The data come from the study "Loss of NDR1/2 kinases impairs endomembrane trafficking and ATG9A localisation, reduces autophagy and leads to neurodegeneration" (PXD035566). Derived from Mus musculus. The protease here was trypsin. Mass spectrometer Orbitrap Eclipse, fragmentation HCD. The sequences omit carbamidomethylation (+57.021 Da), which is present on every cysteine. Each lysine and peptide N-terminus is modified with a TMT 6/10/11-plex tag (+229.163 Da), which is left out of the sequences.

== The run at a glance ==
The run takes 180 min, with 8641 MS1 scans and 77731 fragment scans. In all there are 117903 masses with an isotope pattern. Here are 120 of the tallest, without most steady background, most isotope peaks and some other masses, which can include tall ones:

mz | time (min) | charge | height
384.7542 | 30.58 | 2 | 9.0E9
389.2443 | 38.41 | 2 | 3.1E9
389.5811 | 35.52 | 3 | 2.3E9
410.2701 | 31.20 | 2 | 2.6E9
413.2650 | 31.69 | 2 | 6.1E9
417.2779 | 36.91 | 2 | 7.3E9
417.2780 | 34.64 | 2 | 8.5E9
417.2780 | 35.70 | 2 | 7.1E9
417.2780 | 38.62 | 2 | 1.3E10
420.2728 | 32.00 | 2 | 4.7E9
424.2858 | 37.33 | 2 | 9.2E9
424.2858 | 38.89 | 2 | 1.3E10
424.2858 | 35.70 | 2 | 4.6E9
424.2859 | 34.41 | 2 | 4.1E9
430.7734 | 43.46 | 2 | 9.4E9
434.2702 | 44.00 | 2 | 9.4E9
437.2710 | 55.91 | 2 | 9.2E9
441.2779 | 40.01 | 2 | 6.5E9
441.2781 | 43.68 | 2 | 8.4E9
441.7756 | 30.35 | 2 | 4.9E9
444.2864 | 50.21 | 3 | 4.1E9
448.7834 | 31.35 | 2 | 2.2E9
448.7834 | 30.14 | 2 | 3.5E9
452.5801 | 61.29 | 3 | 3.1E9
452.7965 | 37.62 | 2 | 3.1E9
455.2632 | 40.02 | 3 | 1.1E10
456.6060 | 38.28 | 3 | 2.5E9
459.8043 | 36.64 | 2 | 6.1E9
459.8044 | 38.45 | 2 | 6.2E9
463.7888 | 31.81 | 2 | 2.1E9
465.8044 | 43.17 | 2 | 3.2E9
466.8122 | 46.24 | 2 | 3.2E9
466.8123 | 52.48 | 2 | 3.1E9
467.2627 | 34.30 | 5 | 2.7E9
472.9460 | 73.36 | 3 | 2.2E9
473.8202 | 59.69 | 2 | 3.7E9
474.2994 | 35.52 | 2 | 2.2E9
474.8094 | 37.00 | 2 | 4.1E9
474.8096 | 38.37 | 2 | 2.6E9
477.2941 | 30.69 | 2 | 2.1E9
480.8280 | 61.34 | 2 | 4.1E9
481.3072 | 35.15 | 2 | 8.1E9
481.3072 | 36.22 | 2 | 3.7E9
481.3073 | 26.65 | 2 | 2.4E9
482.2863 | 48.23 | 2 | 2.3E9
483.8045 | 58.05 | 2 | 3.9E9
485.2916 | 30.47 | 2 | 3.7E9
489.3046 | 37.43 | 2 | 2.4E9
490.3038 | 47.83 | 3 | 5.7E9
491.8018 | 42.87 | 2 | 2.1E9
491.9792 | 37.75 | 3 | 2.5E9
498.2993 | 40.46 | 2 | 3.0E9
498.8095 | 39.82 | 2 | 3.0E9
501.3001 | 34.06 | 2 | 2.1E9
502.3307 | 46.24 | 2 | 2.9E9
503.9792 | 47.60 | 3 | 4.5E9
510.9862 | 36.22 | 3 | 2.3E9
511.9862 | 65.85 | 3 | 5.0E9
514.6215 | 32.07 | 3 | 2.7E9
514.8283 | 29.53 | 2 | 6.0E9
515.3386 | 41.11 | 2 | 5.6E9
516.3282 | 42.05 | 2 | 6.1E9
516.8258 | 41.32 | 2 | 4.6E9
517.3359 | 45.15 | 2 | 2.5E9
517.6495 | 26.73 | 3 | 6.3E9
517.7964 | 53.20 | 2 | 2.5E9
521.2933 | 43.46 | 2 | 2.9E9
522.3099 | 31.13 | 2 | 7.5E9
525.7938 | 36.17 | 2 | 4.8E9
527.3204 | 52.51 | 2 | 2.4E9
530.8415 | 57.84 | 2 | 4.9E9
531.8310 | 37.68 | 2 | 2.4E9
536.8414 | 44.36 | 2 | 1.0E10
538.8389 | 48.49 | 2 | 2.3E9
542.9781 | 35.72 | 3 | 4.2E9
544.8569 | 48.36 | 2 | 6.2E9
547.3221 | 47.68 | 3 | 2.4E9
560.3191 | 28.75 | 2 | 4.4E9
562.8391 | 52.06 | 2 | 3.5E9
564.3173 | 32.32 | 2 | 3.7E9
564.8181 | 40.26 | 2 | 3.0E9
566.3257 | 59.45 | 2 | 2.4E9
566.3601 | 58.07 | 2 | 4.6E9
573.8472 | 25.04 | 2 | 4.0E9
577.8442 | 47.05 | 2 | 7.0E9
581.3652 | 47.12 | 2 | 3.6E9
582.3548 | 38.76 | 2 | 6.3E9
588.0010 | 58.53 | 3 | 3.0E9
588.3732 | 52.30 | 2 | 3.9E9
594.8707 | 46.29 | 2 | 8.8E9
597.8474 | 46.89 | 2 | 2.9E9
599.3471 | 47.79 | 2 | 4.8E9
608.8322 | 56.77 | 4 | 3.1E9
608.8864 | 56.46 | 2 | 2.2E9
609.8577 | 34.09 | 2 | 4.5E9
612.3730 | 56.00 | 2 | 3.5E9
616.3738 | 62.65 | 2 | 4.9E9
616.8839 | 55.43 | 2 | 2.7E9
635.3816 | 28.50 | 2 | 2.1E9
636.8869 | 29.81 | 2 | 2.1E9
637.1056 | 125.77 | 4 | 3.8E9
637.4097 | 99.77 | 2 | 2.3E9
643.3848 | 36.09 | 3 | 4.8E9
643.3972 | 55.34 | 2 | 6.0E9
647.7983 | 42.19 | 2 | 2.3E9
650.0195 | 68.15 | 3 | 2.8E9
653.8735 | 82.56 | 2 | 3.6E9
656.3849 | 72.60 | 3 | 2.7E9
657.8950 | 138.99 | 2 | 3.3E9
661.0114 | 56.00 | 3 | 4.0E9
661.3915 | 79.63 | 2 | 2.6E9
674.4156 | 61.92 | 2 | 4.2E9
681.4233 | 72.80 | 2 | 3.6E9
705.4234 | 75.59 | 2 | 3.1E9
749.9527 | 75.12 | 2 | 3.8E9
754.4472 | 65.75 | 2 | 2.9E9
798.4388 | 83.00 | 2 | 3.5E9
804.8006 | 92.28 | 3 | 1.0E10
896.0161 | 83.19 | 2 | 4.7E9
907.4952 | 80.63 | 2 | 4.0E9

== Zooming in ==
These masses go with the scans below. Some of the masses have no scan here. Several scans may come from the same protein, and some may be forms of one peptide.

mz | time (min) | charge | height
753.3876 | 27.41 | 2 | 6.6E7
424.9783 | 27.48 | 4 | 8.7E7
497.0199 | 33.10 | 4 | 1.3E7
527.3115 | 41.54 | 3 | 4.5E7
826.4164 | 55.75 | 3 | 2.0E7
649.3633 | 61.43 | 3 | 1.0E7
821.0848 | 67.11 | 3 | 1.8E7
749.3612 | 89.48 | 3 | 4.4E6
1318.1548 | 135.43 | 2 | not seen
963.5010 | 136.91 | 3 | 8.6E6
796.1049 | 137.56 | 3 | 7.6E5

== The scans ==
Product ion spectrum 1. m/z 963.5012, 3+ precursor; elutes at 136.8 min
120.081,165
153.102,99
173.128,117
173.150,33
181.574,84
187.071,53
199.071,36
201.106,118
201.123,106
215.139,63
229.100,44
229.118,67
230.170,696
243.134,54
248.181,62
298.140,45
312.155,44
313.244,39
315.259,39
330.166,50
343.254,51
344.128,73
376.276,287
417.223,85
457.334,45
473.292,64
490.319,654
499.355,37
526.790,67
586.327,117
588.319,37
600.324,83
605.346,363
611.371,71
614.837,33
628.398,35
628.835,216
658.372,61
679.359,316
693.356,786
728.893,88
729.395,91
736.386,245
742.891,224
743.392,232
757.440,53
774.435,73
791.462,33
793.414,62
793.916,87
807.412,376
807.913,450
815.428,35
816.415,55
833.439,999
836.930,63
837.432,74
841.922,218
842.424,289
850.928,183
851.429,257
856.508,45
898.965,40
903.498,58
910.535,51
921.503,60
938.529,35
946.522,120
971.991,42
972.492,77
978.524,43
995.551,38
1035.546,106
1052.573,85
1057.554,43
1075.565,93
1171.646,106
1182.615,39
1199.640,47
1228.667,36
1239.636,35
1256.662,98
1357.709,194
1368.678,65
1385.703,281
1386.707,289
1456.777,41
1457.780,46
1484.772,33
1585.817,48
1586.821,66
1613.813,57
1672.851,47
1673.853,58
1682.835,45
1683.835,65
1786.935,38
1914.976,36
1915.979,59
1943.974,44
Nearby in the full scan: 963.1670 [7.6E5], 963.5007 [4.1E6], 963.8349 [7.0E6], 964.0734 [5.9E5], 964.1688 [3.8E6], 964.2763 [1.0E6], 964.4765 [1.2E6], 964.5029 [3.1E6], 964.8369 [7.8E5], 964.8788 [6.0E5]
Possible sequences:
#1 IREYFGGFGEVESIELPMDNK [99%]
Source protein: Heterogeneous nuclear ribonucleoprotein D0 (Hnrnpd, Q60668)
Assigned peaks:
833.439	y5+
693.356	b10++
230.170	tag ion
490.319	y2+
807.913	y12-H2O++
807.412	b12++
605.346	y3+
842.424	b13-H2O++ isotope
1386.707	y10-H2O+
376.276	y1+
1385.703	b10+
851.429	b13++ isotope
736.386	y4+
743.392	y11-H2O++
742.891	b11++
841.922	b13-H2O++
628.835	b9++
1357.709	a10+
850.928	b13++
120.081	Imm-F
946.522	y6+
201.106	internal PM-CO
173.128	internal SI-CO
201.123	internal SI
1035.546	b7-NH3+
1171.646	a8+
1256.662	b9+
1075.565	y7+
1052.573	b7+
417.223	y5++
600.324	b8++
972.492	b15++ isotope
774.435	b4-NH3+
344.128	internal PMD
611.371	b3-NH3+
229.118	internal EV
526.790	b7++
1586.821	a12+ isotope
1683.835	b13-NH3+
1368.678	b10-NH3+
473.292	y2-NH3+
215.139	internal IE-CO
921.503	b5-NH3+
1613.813	b12+
816.415	y5-NH3+
243.134	internal IE
187.071	internal GE
910.535	a5+
343.254	b1+
330.166	internal ESI
1585.817	a12+
1199.640	b8+
1457.780	a11+ isotope
1682.835	b13-H2O+
229.100	internal PM
312.155	internal ESI-H2O
1057.554	y7-H2O+
978.524	b6-NH3+
971.991	b15++
1456.777	a11+
315.259	a1+
1182.615	b8-NH3+
995.551	b6+
499.355	b2+
588.319	y3-NH3+
1228.667	a9+
938.529	b5+
628.398	b3+
1239.636	b9-NH3+
815.428	y5-H2O+
1484.772	b11+
791.462	b4+

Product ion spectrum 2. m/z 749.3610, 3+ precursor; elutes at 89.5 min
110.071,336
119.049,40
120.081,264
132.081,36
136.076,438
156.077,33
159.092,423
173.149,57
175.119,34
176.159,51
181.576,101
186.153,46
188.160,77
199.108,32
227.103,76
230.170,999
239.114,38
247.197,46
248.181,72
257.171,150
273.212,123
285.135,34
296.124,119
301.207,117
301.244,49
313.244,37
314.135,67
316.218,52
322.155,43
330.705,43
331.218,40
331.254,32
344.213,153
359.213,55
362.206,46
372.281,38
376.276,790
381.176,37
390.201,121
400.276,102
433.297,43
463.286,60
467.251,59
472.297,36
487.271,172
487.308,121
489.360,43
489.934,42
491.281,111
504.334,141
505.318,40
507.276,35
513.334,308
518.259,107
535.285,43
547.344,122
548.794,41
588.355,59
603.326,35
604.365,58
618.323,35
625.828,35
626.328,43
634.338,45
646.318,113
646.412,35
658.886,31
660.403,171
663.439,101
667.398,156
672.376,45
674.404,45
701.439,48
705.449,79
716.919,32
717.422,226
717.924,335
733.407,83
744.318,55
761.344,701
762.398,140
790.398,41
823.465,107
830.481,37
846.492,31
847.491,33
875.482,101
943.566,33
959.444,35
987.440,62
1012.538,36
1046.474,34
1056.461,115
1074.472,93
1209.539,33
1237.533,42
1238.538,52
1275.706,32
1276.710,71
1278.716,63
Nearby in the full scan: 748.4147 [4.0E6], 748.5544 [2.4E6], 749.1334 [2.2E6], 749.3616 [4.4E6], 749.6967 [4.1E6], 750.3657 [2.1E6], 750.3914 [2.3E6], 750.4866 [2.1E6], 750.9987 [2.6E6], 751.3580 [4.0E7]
Possible sequences:
#1 CQQDPESYWYFHK [99%]
Source protein: MMS19 nucleotide excision repair protein homolog (Mms19, Q9D071)
Assigned peaks:
230.170	tag ion
376.276	y1+
761.344	b4+
136.076	Imm-Y
159.092	Imm-W
110.071	Imm-H
513.334	y2+
120.081	Imm-F
660.403	y3+
257.171	y2++
390.201	b1+
296.124	internal PES-H2O
1056.461	b7-H2O+
646.318	b3+
823.465	y4+
518.259	b2+
1074.472	b7+
227.103	internal PE
314.135	internal PES
987.440	b6+
744.318	b4-NH3+
1238.538	b8+ isotope
362.206	a1+
330.705	y3++
1237.533	b8+
959.444	a6+
618.323	a3+
285.135	internal FH
1046.474	a7+
1209.539	a8+
199.108	internal PE-CO

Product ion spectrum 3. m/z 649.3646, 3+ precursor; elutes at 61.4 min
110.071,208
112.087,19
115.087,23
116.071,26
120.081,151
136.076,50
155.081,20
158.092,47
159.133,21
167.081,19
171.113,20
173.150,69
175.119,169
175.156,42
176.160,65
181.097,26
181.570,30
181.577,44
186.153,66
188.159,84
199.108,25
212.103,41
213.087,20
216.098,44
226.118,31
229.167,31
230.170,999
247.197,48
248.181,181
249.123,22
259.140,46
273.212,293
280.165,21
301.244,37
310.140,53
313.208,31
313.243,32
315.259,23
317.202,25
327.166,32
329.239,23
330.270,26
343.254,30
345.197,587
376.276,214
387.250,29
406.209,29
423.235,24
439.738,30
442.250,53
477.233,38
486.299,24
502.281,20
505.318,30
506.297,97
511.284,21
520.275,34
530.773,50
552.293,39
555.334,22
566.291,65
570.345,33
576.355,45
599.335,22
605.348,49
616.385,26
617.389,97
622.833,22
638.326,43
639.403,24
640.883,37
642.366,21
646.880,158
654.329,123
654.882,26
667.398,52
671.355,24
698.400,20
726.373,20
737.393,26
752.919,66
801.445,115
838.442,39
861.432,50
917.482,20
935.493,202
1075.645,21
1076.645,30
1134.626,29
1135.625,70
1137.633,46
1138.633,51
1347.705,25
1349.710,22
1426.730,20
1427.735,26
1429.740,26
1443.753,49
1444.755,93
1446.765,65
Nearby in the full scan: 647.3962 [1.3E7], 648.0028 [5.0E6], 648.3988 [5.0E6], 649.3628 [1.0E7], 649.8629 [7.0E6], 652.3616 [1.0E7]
Possible sequences:
#1 DPPDKPTVSQFTR [99%]
Source protein: Arginyl-tRNA--protein transferase 1 (Ate1, Q9Z2A5)
Assigned peaks:
230.170	tag ion
345.197	b1+
935.493	y8+
175.119	y1+
646.880	y9++
120.081	Imm-F
654.329	b4+
801.445	y12++
506.297	b5++
752.919	y11++
310.140	internal PPD
442.250	b2+
667.398	internal PPDK
605.348	b7++
158.092	y1-NH3+
259.140	y2-NH3+
638.326	y5+
838.442	y7+
570.345	internal PDK
406.209	y3-NH3+
654.882	b8++
737.393	y6+
317.202	a1+
423.235	y3+
698.400	b9++
917.482	y8-H2O+
502.281	y11+++
112.087	Imm-R-NH3

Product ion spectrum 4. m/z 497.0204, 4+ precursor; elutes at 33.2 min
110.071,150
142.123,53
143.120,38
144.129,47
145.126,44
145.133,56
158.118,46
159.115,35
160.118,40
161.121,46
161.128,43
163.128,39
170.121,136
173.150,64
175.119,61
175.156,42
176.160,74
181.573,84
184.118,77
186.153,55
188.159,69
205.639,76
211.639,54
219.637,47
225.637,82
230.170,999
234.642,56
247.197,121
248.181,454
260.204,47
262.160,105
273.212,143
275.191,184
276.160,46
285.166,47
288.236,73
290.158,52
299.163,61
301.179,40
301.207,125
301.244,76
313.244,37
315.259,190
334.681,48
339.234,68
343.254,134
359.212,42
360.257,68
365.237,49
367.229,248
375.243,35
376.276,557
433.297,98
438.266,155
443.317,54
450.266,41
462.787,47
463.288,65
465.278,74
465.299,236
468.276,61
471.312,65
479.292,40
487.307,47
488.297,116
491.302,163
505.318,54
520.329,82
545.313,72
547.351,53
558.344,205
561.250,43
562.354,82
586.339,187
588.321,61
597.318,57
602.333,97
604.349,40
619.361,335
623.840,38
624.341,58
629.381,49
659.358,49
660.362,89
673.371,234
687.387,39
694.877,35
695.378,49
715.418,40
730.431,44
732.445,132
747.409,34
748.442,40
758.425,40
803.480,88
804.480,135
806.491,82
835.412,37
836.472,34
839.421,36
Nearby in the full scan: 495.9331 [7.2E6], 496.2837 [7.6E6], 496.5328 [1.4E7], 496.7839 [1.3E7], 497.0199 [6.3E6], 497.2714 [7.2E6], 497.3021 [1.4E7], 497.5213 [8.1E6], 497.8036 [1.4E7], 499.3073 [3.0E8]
Possible sequences:
#1 HTEAAAAQREEWK [99%]
Source protein: Heterogeneous nuclear ribonucleoprotein D0 (Hnrnpd, Q60668)
Assigned peaks:
230.170	tag ion
376.276	y1+
367.229	b1+
110.071	Imm-H
225.637	b2-H2O++
562.354	y2+
184.118	b1++
339.234	a1+
588.321	y7++
468.276	b2+
299.163	b3++
624.341	y8++ isotope
597.318	b3+
234.642	b2++
290.158	b3-H2O++
659.358	y9++
695.378	y10++ isotope
334.681	b4++
450.266	b2-H2O+
623.840	y8++
694.877	y10++

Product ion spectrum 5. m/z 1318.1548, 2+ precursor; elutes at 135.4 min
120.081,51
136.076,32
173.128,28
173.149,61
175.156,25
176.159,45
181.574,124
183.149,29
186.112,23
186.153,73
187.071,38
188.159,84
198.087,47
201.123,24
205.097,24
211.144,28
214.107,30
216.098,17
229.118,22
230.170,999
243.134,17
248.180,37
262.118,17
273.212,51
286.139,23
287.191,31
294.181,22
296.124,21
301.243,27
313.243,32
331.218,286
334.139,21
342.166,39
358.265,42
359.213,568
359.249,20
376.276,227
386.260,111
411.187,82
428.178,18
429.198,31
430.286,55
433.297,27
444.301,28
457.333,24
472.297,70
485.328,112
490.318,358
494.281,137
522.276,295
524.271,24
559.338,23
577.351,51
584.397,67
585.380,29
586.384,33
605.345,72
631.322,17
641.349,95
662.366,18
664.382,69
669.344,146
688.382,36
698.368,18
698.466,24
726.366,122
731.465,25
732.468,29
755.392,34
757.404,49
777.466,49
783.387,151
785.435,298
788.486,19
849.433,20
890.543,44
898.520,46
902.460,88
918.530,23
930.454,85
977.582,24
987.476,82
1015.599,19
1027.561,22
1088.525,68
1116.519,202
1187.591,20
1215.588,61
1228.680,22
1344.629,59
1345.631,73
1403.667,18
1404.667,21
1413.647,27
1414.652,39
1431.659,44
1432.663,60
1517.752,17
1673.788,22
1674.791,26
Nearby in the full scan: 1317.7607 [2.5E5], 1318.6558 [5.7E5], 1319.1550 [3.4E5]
Compared with scan 1, this peptide measures about 253.19 Da lighter. The peaks in common include that scan's y1+, y2+ and y3+.
Possible sequences:
#1 EYFGGFGEVESIELPM[Oxidation]DNK [99%]
Source protein: Heterogeneous nuclear ribonucleoprotein D0 (Hnrnpd, Q60668)
Assigned peaks:
230.170	tag ion
359.213	b1+
490.318	y2+
785.435	y5-CH4SO+
522.276	b2+
331.218	a1+
376.276	y1+
1116.519	b8+
783.387	b5+
669.344	b3+
494.281	a2+
726.366	b4+
641.349	a3+
902.460	a6+
930.454	b6+
987.476	b7+
1345.631	b10+ isotope
605.345	y3+
1088.525	a8+
1215.588	b9+
1432.663	b11+ isotope
1344.629	b10+
120.081	Imm-F
898.520	y6-CH4SO+
1431.659	b11+
358.265	y1-H2O+
1414.652	b11-H2O+ isotope
187.071	internal GE
688.382	y4-CH4SO+
755.392	a5+
136.076	Imm-Y
183.149	internal LP-CO
211.144	internal LP
173.128	internal SI-CO
1413.647	b11-H2O+
1674.791	b13+ isotope
201.123	internal SI
205.097	internal FG
286.139	internal GEV
229.118	internal EV
1027.561	y7-CH4SO+
1673.788	b13+
334.139	internal FGE
1404.667	a11+ isotope
849.433	y5+
1187.591	a9+
359.249	y1-NH3+
1403.667	a11+
698.368	a4+
243.134	internal IE
262.118	internal FGG

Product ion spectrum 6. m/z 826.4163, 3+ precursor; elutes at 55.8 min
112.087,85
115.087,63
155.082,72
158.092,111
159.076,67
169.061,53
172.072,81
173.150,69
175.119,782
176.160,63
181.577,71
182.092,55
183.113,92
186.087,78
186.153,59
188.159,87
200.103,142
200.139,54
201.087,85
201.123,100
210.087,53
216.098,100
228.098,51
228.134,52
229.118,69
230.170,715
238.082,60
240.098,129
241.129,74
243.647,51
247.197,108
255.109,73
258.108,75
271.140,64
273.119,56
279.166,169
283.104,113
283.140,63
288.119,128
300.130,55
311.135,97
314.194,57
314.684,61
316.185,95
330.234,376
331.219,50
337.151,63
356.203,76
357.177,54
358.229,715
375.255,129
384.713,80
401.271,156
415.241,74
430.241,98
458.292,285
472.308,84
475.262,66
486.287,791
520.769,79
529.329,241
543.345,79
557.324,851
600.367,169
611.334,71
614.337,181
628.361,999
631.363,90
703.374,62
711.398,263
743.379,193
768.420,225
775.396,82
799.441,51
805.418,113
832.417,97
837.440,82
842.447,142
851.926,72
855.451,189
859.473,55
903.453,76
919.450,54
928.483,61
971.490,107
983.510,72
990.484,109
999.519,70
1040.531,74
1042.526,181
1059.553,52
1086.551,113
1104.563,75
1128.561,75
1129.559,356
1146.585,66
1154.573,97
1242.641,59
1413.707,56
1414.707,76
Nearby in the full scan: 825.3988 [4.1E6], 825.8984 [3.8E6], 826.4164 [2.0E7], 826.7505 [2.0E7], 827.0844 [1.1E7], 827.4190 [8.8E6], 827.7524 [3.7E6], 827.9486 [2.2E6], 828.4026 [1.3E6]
Possible sequences:
#1 QQAAM[Oxidation]GSQGNLSAEVEQATRR [99%]
Source protein: V-type proton ATPase subunit G 2 (Atp6v1g2, Q9WTT4)
Assigned peaks:
628.361	b4+
557.324	b3+
486.287	b2+
175.119	y1+
230.170	tag ion
358.229	b1+
330.234	a1+
1129.559	y10-NH3+
458.292	a2+
711.398	b5-CH4SO+
529.329	a3+
768.420	b6-CH4SO+
743.379	y6-NH3+
855.451	b7-CH4SO+
1042.526	y9-NH3+
614.337	y5-NH3+
600.367	a4+
200.103	internal QA
842.447	y7-NH3+
240.098	internal EQ-H2O
288.119	internal SAE
158.092	y1-NH3+
971.490	y8-NH3+
216.098	internal SQ
201.123	internal LS
430.241	y7++
832.417	b6+
1154.573	b10-CH4SO+
316.185	y5++
183.113	internal LS-H2O
631.363	y5+
112.087	Imm-R-NH3
201.087	internal AE
775.396	b5+
172.072	internal GN
186.087	internal QG
1414.707	y13-NH3+ isotope
258.108	internal EQ
1040.531	b9-CH4SO+
415.241	y3-NH3+
255.109	internal GSQ-H2O
851.926	y16++
983.510	b8-CH4SO+
611.334	b4-NH3+
229.118	internal EV
159.076	internal SA
1146.585	y10+
271.140	internal QAA
1242.641	y11-NH3+
314.194	y2-NH3+
273.119	internal GSQ
1413.707	y13-NH3+
300.130	internal QGN
859.473	y7+
200.139	internal NL-CO
357.177	internal VEQ
919.450	b7+
228.134	internal NL
1059.553	y9+
331.219	y2+

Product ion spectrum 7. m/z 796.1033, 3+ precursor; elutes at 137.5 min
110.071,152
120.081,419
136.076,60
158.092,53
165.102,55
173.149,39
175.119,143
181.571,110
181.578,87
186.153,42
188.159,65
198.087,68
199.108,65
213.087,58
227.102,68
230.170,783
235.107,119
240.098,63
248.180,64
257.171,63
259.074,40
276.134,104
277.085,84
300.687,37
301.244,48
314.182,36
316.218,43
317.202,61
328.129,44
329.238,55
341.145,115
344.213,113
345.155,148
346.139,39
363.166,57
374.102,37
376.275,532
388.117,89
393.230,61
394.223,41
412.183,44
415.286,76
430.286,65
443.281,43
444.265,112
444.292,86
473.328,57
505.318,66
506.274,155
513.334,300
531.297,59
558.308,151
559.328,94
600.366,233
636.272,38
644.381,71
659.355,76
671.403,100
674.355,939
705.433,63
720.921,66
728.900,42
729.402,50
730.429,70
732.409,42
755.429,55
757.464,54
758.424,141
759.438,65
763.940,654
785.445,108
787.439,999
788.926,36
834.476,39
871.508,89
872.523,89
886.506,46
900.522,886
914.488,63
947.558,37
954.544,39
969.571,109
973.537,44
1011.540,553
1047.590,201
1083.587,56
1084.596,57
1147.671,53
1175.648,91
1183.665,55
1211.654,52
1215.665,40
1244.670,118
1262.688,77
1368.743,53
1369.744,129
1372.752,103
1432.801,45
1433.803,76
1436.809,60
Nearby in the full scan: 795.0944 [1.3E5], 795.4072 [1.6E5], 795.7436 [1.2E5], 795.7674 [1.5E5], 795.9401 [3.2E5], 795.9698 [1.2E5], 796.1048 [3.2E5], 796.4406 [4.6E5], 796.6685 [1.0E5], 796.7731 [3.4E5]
Possible sequences:
#1 SLEDLIFQSLPENASHK [99%]
Source protein: Arginyl-tRNA--protein transferase 1 (Ate1, Q9Z2A5)
Assigned peaks:
787.439	b5+
674.355	b4+
900.522	b6+
230.170	tag ion
1011.540	y7+
376.275	y1+
120.081	Imm-F
513.334	y2+
600.366	y3+
1047.590	b7+
506.274	y7++
110.071	Imm-H
345.155	internal FQS-H2O
1244.670	b9-H2O+
341.145	internal PEN
785.445	y5+
276.134	internal FQ
671.403	y4+
559.328	b3+
1175.648	b8+
872.523	a6+
1262.688	b9+
227.102	internal PE
430.286	b2+
199.108	internal PE-CO
257.171	y2++
914.488	y6+
393.230	y5++
317.202	b1+
363.166	internal FQS
1211.654	y9+
412.183	internal PENA
636.272	internal PENASH
300.687	y3++
Likely also present: VDSLLESLEK, 2+, precursor 795.97. Ions: b2+ 444.265, y2+ 505.318, b3+ 531.297, b4+ 644.381, y4+ 705.433, b5+ 757.464, y5+ 834.476, b6+ 886.506, y6+ 947.558, b7+ 973.537, y8+ 1147.671, b9+ 1215.665

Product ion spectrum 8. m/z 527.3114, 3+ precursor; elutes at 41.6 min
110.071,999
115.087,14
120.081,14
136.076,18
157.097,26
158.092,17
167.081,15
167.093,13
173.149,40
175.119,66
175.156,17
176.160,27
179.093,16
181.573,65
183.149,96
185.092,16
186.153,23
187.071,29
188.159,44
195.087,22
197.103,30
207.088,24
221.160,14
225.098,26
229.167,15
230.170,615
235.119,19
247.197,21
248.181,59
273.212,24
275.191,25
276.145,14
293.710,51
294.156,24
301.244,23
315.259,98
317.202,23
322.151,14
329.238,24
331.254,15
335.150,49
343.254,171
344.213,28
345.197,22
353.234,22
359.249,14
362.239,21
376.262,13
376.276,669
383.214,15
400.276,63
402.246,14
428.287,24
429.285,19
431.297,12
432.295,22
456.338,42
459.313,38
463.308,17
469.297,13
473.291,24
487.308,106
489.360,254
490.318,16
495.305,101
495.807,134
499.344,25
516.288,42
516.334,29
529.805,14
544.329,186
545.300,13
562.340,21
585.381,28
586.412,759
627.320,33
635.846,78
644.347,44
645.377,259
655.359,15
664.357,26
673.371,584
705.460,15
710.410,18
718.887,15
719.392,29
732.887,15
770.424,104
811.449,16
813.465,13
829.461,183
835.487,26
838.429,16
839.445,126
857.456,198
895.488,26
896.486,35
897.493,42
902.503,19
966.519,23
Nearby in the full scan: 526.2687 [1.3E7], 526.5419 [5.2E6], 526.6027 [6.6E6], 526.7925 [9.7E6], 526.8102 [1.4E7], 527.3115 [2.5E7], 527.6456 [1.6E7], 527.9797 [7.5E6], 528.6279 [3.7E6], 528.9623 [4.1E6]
Possible sequences:
#1 LGSGEPSHPIK [99%]
Source protein: Arginyl-tRNA--protein transferase 1 (Ate1, Q9Z2A5)
Assigned peaks:
110.071	Imm-H
586.412	y3+
376.276	y1+
230.170	tag ion
673.371	b5+
645.377	a5+
489.360	y2+
857.456	b7+
544.329	b4+
829.461	a7+
343.254	b1+
839.445	b7-H2O+
487.308	b3+
770.424	b6+
315.259	a1+
400.276	b2+
293.710	y3++
459.313	a3+
197.103	internal SH-CO
516.334	a4+
187.071	internal GE
157.097	internal PS-CO
225.098	internal SH
207.088	internal SH-H2O
362.239	y4++
235.119	internal HP
185.092	internal PS
705.460	y4-H2O+
655.359	b5-H2O+
167.081	internal PS-H2O
359.249	y1-NH3+
322.151	internal PSH
469.297	b3-H2O+
Likely also present: LLETTDRPDGHQNNLR, 4+, precursor 527.78. Ions: y1+ 175.119, y3+ 402.246, b2+ 456.338, y4+ 516.288, b3+ 585.381, y5+ 644.347, y7+ 838.429, b6+ 902.503

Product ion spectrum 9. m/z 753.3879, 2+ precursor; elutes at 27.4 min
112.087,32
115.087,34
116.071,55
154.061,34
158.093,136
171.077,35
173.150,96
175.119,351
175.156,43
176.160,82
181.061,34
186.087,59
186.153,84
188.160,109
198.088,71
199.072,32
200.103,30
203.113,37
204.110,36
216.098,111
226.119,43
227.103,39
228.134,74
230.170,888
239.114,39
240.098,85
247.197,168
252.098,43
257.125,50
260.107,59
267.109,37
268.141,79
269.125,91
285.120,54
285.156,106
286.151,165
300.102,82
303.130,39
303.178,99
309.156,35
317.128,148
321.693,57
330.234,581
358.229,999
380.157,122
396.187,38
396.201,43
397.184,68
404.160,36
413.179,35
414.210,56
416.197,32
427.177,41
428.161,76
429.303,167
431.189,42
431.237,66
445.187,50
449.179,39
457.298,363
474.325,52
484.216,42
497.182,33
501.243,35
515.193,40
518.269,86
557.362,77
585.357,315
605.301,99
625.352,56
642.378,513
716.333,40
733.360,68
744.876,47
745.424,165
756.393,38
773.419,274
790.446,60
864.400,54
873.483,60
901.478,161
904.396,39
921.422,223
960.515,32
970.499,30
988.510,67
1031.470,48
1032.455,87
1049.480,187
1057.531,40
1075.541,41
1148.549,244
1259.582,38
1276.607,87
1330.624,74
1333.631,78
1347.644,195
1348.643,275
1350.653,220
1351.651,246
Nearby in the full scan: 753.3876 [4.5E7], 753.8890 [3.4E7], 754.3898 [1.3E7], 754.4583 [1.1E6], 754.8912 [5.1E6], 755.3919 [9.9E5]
Possible sequences:
#1 QVQGMQSSQQR [99%]
Source protein: V-type proton ATPase subunit G 2 (Atp6v1g2, Q9WTT4)
Assigned peaks:
358.229	b1+
230.170	tag ion
330.234	a1+
642.378	b4+
457.298	b2+
175.119	y1+
585.357	b3+
773.419	b5+
1148.549	y10+
921.422	y8+
1049.480	y9+
429.303	a2+
745.424	a5+
286.151	y2-NH3+
901.478	b6+
317.128	internal QGM
158.093	y1-NH3+
216.098	internal QS
285.156	internal VQG
605.301	y5+
303.178	y2+
1032.455	y9-NH3+
518.269	y4+
557.362	a3+
228.134	internal VQ
198.088	internal QS-H2O
733.360	y6+
988.510	b7+
431.237	y3+
873.483	a6+
260.107	internal MQ
186.087	internal QG
625.352	b4-NH3+
414.210	y3-NH3+
285.120	internal QSS-H2O
864.400	y7+
445.187	internal QGMQ
257.125	internal QQ
1031.470	y9-H2O+
744.876	parent-NH3++
431.189	internal QSSQ
1075.541	b8+
716.333	y6-NH3+
1057.531	b8-H2O+
904.396	y8-NH3+
303.130	internal QSS
756.393	b5-NH3+
404.160	internal GMQS
501.243	y4-NH3+
112.087	Imm-R-NH3
960.515	a7+
416.197	internal VQGM
970.499	b7-H2O+

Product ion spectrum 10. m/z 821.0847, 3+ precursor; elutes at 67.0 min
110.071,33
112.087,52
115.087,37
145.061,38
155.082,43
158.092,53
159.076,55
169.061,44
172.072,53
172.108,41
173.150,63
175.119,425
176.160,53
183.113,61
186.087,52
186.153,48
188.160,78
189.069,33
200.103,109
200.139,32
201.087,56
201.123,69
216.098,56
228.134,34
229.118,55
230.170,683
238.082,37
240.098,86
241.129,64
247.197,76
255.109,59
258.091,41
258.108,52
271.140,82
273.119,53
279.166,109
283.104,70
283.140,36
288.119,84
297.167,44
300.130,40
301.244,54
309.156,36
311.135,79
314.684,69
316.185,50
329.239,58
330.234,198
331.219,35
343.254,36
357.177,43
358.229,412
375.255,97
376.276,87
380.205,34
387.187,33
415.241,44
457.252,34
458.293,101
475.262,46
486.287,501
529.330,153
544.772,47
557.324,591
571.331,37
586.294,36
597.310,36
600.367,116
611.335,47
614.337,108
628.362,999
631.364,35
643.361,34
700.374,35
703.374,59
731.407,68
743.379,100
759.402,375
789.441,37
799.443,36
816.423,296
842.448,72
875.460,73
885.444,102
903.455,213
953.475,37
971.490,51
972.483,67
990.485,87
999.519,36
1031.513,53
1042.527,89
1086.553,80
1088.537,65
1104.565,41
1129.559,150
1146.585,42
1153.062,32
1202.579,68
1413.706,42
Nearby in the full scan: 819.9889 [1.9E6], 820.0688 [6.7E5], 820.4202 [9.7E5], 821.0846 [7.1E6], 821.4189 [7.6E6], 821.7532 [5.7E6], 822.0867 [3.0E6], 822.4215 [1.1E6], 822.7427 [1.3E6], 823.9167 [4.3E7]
Compared with scan 6, the neutral mass is about 15.99 Da lighter. The peaks in common include that scan's b2+, b3+, b4+, y1+, y2+, y5+, y5++ and y10+. Shifted by that mass: that scan's b5+ to 759.402, b6+ to 816.423, b7+ to 903.455.
Possible sequences:
#1 QQAAMGSQGNLSAEVEQATRR [99%]
Source protein: V-type proton ATPase subunit G 2 (Atp6v1g2, Q9WTT4)
Assigned peaks:
628.362	b4+
230.170	tag ion
557.324	b3+
486.287	b2+
175.119	y1+
358.229	b1+
759.402	b5+
816.423	b6+
903.455	b7+
330.234	a1+
529.330	a3+
1129.559	y10-NH3+
600.367	a4+
200.103	internal QA
614.337	y5-NH3+
885.444	b7-H2O+
458.293	a2+
743.379	y6-NH3+
1042.527	y9-NH3+
240.098	internal EQ-H2O
288.119	internal SAE
271.140	internal QAA
875.460	a7+
842.448	y7-NH3+
201.123	internal LS
1202.579	b10+
731.407	a5+
1088.537	b9+
183.113	internal LS-H2O
255.109	internal GSQ-H2O
201.087	internal AE
216.098	internal SQ
159.076	internal SA
229.118	internal EV
172.072	internal GN
158.092	y1-NH3+
273.119	internal GSQ
1031.513	b8+
258.108	internal EQ
112.087	Imm-R-NH3
186.087	internal QG
971.490	y8-NH3+
316.185	y5++
611.335	b4-NH3+
415.241	y3-NH3+
357.177	internal VEQ
1146.585	y10+
1413.706	y13-NH3+
172.108	internal QA-CO
300.130	internal QGN
145.061	internal GS
331.219	y2+
631.364	y5+
228.134	internal NL
457.252	internal QATR
387.187	internal SAEV
189.069	internal MG
200.139	internal NL-CO

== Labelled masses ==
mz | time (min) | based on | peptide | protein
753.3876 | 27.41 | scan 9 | QVQGMQSSQQR | Atp6v1g2
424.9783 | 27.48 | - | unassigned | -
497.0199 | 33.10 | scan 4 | HTEAAAAQREEWK | Hnrnpd
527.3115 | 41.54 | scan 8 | LGSGEPSHPIK | Ate1
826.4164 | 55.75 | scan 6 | QQAAM[Oxidation]GSQGNLSAEVEQATRR | Atp6v1g2
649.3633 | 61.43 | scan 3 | DPPDKPTVSQFTR | Ate1
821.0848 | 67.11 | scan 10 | QQAAMGSQGNLSAEVEQATRR | Atp6v1g2
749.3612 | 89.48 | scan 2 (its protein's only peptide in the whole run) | CQQDPESYWYFHK | Mms19 (rests on one peptide)
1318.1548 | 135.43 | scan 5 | EYFGGFGEVESIELPM[Oxidation]DNK | Hnrnpd
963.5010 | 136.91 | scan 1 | IREYFGGFGEVESIELPMDNK | Hnrnpd
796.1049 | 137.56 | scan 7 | SLEDLIFQSLPENASHK | Ate1

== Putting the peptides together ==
- Scans 1, 4 and 5: 3 peptides of Heterogeneous nuclear ribonucleoprotein D0 (Hnrnpd, Q60668). These scans cover residues 86-98 and 198-218 of its 355 residues.
- Scans 3, 7 and 8: 3 peptides of Arginyl-tRNA--protein transferase 1 (Ate1, Q9Z2A5). These scans cover residues 179-189, 251-267 and 303-315 of its 516 residues.
- Scans 6, 9 and 10: 2 peptides of V-type proton ATPase subunit G 2 (Atp6v1g2, Q9WTT4). These scans cover residues 59-90 of its 118 residues.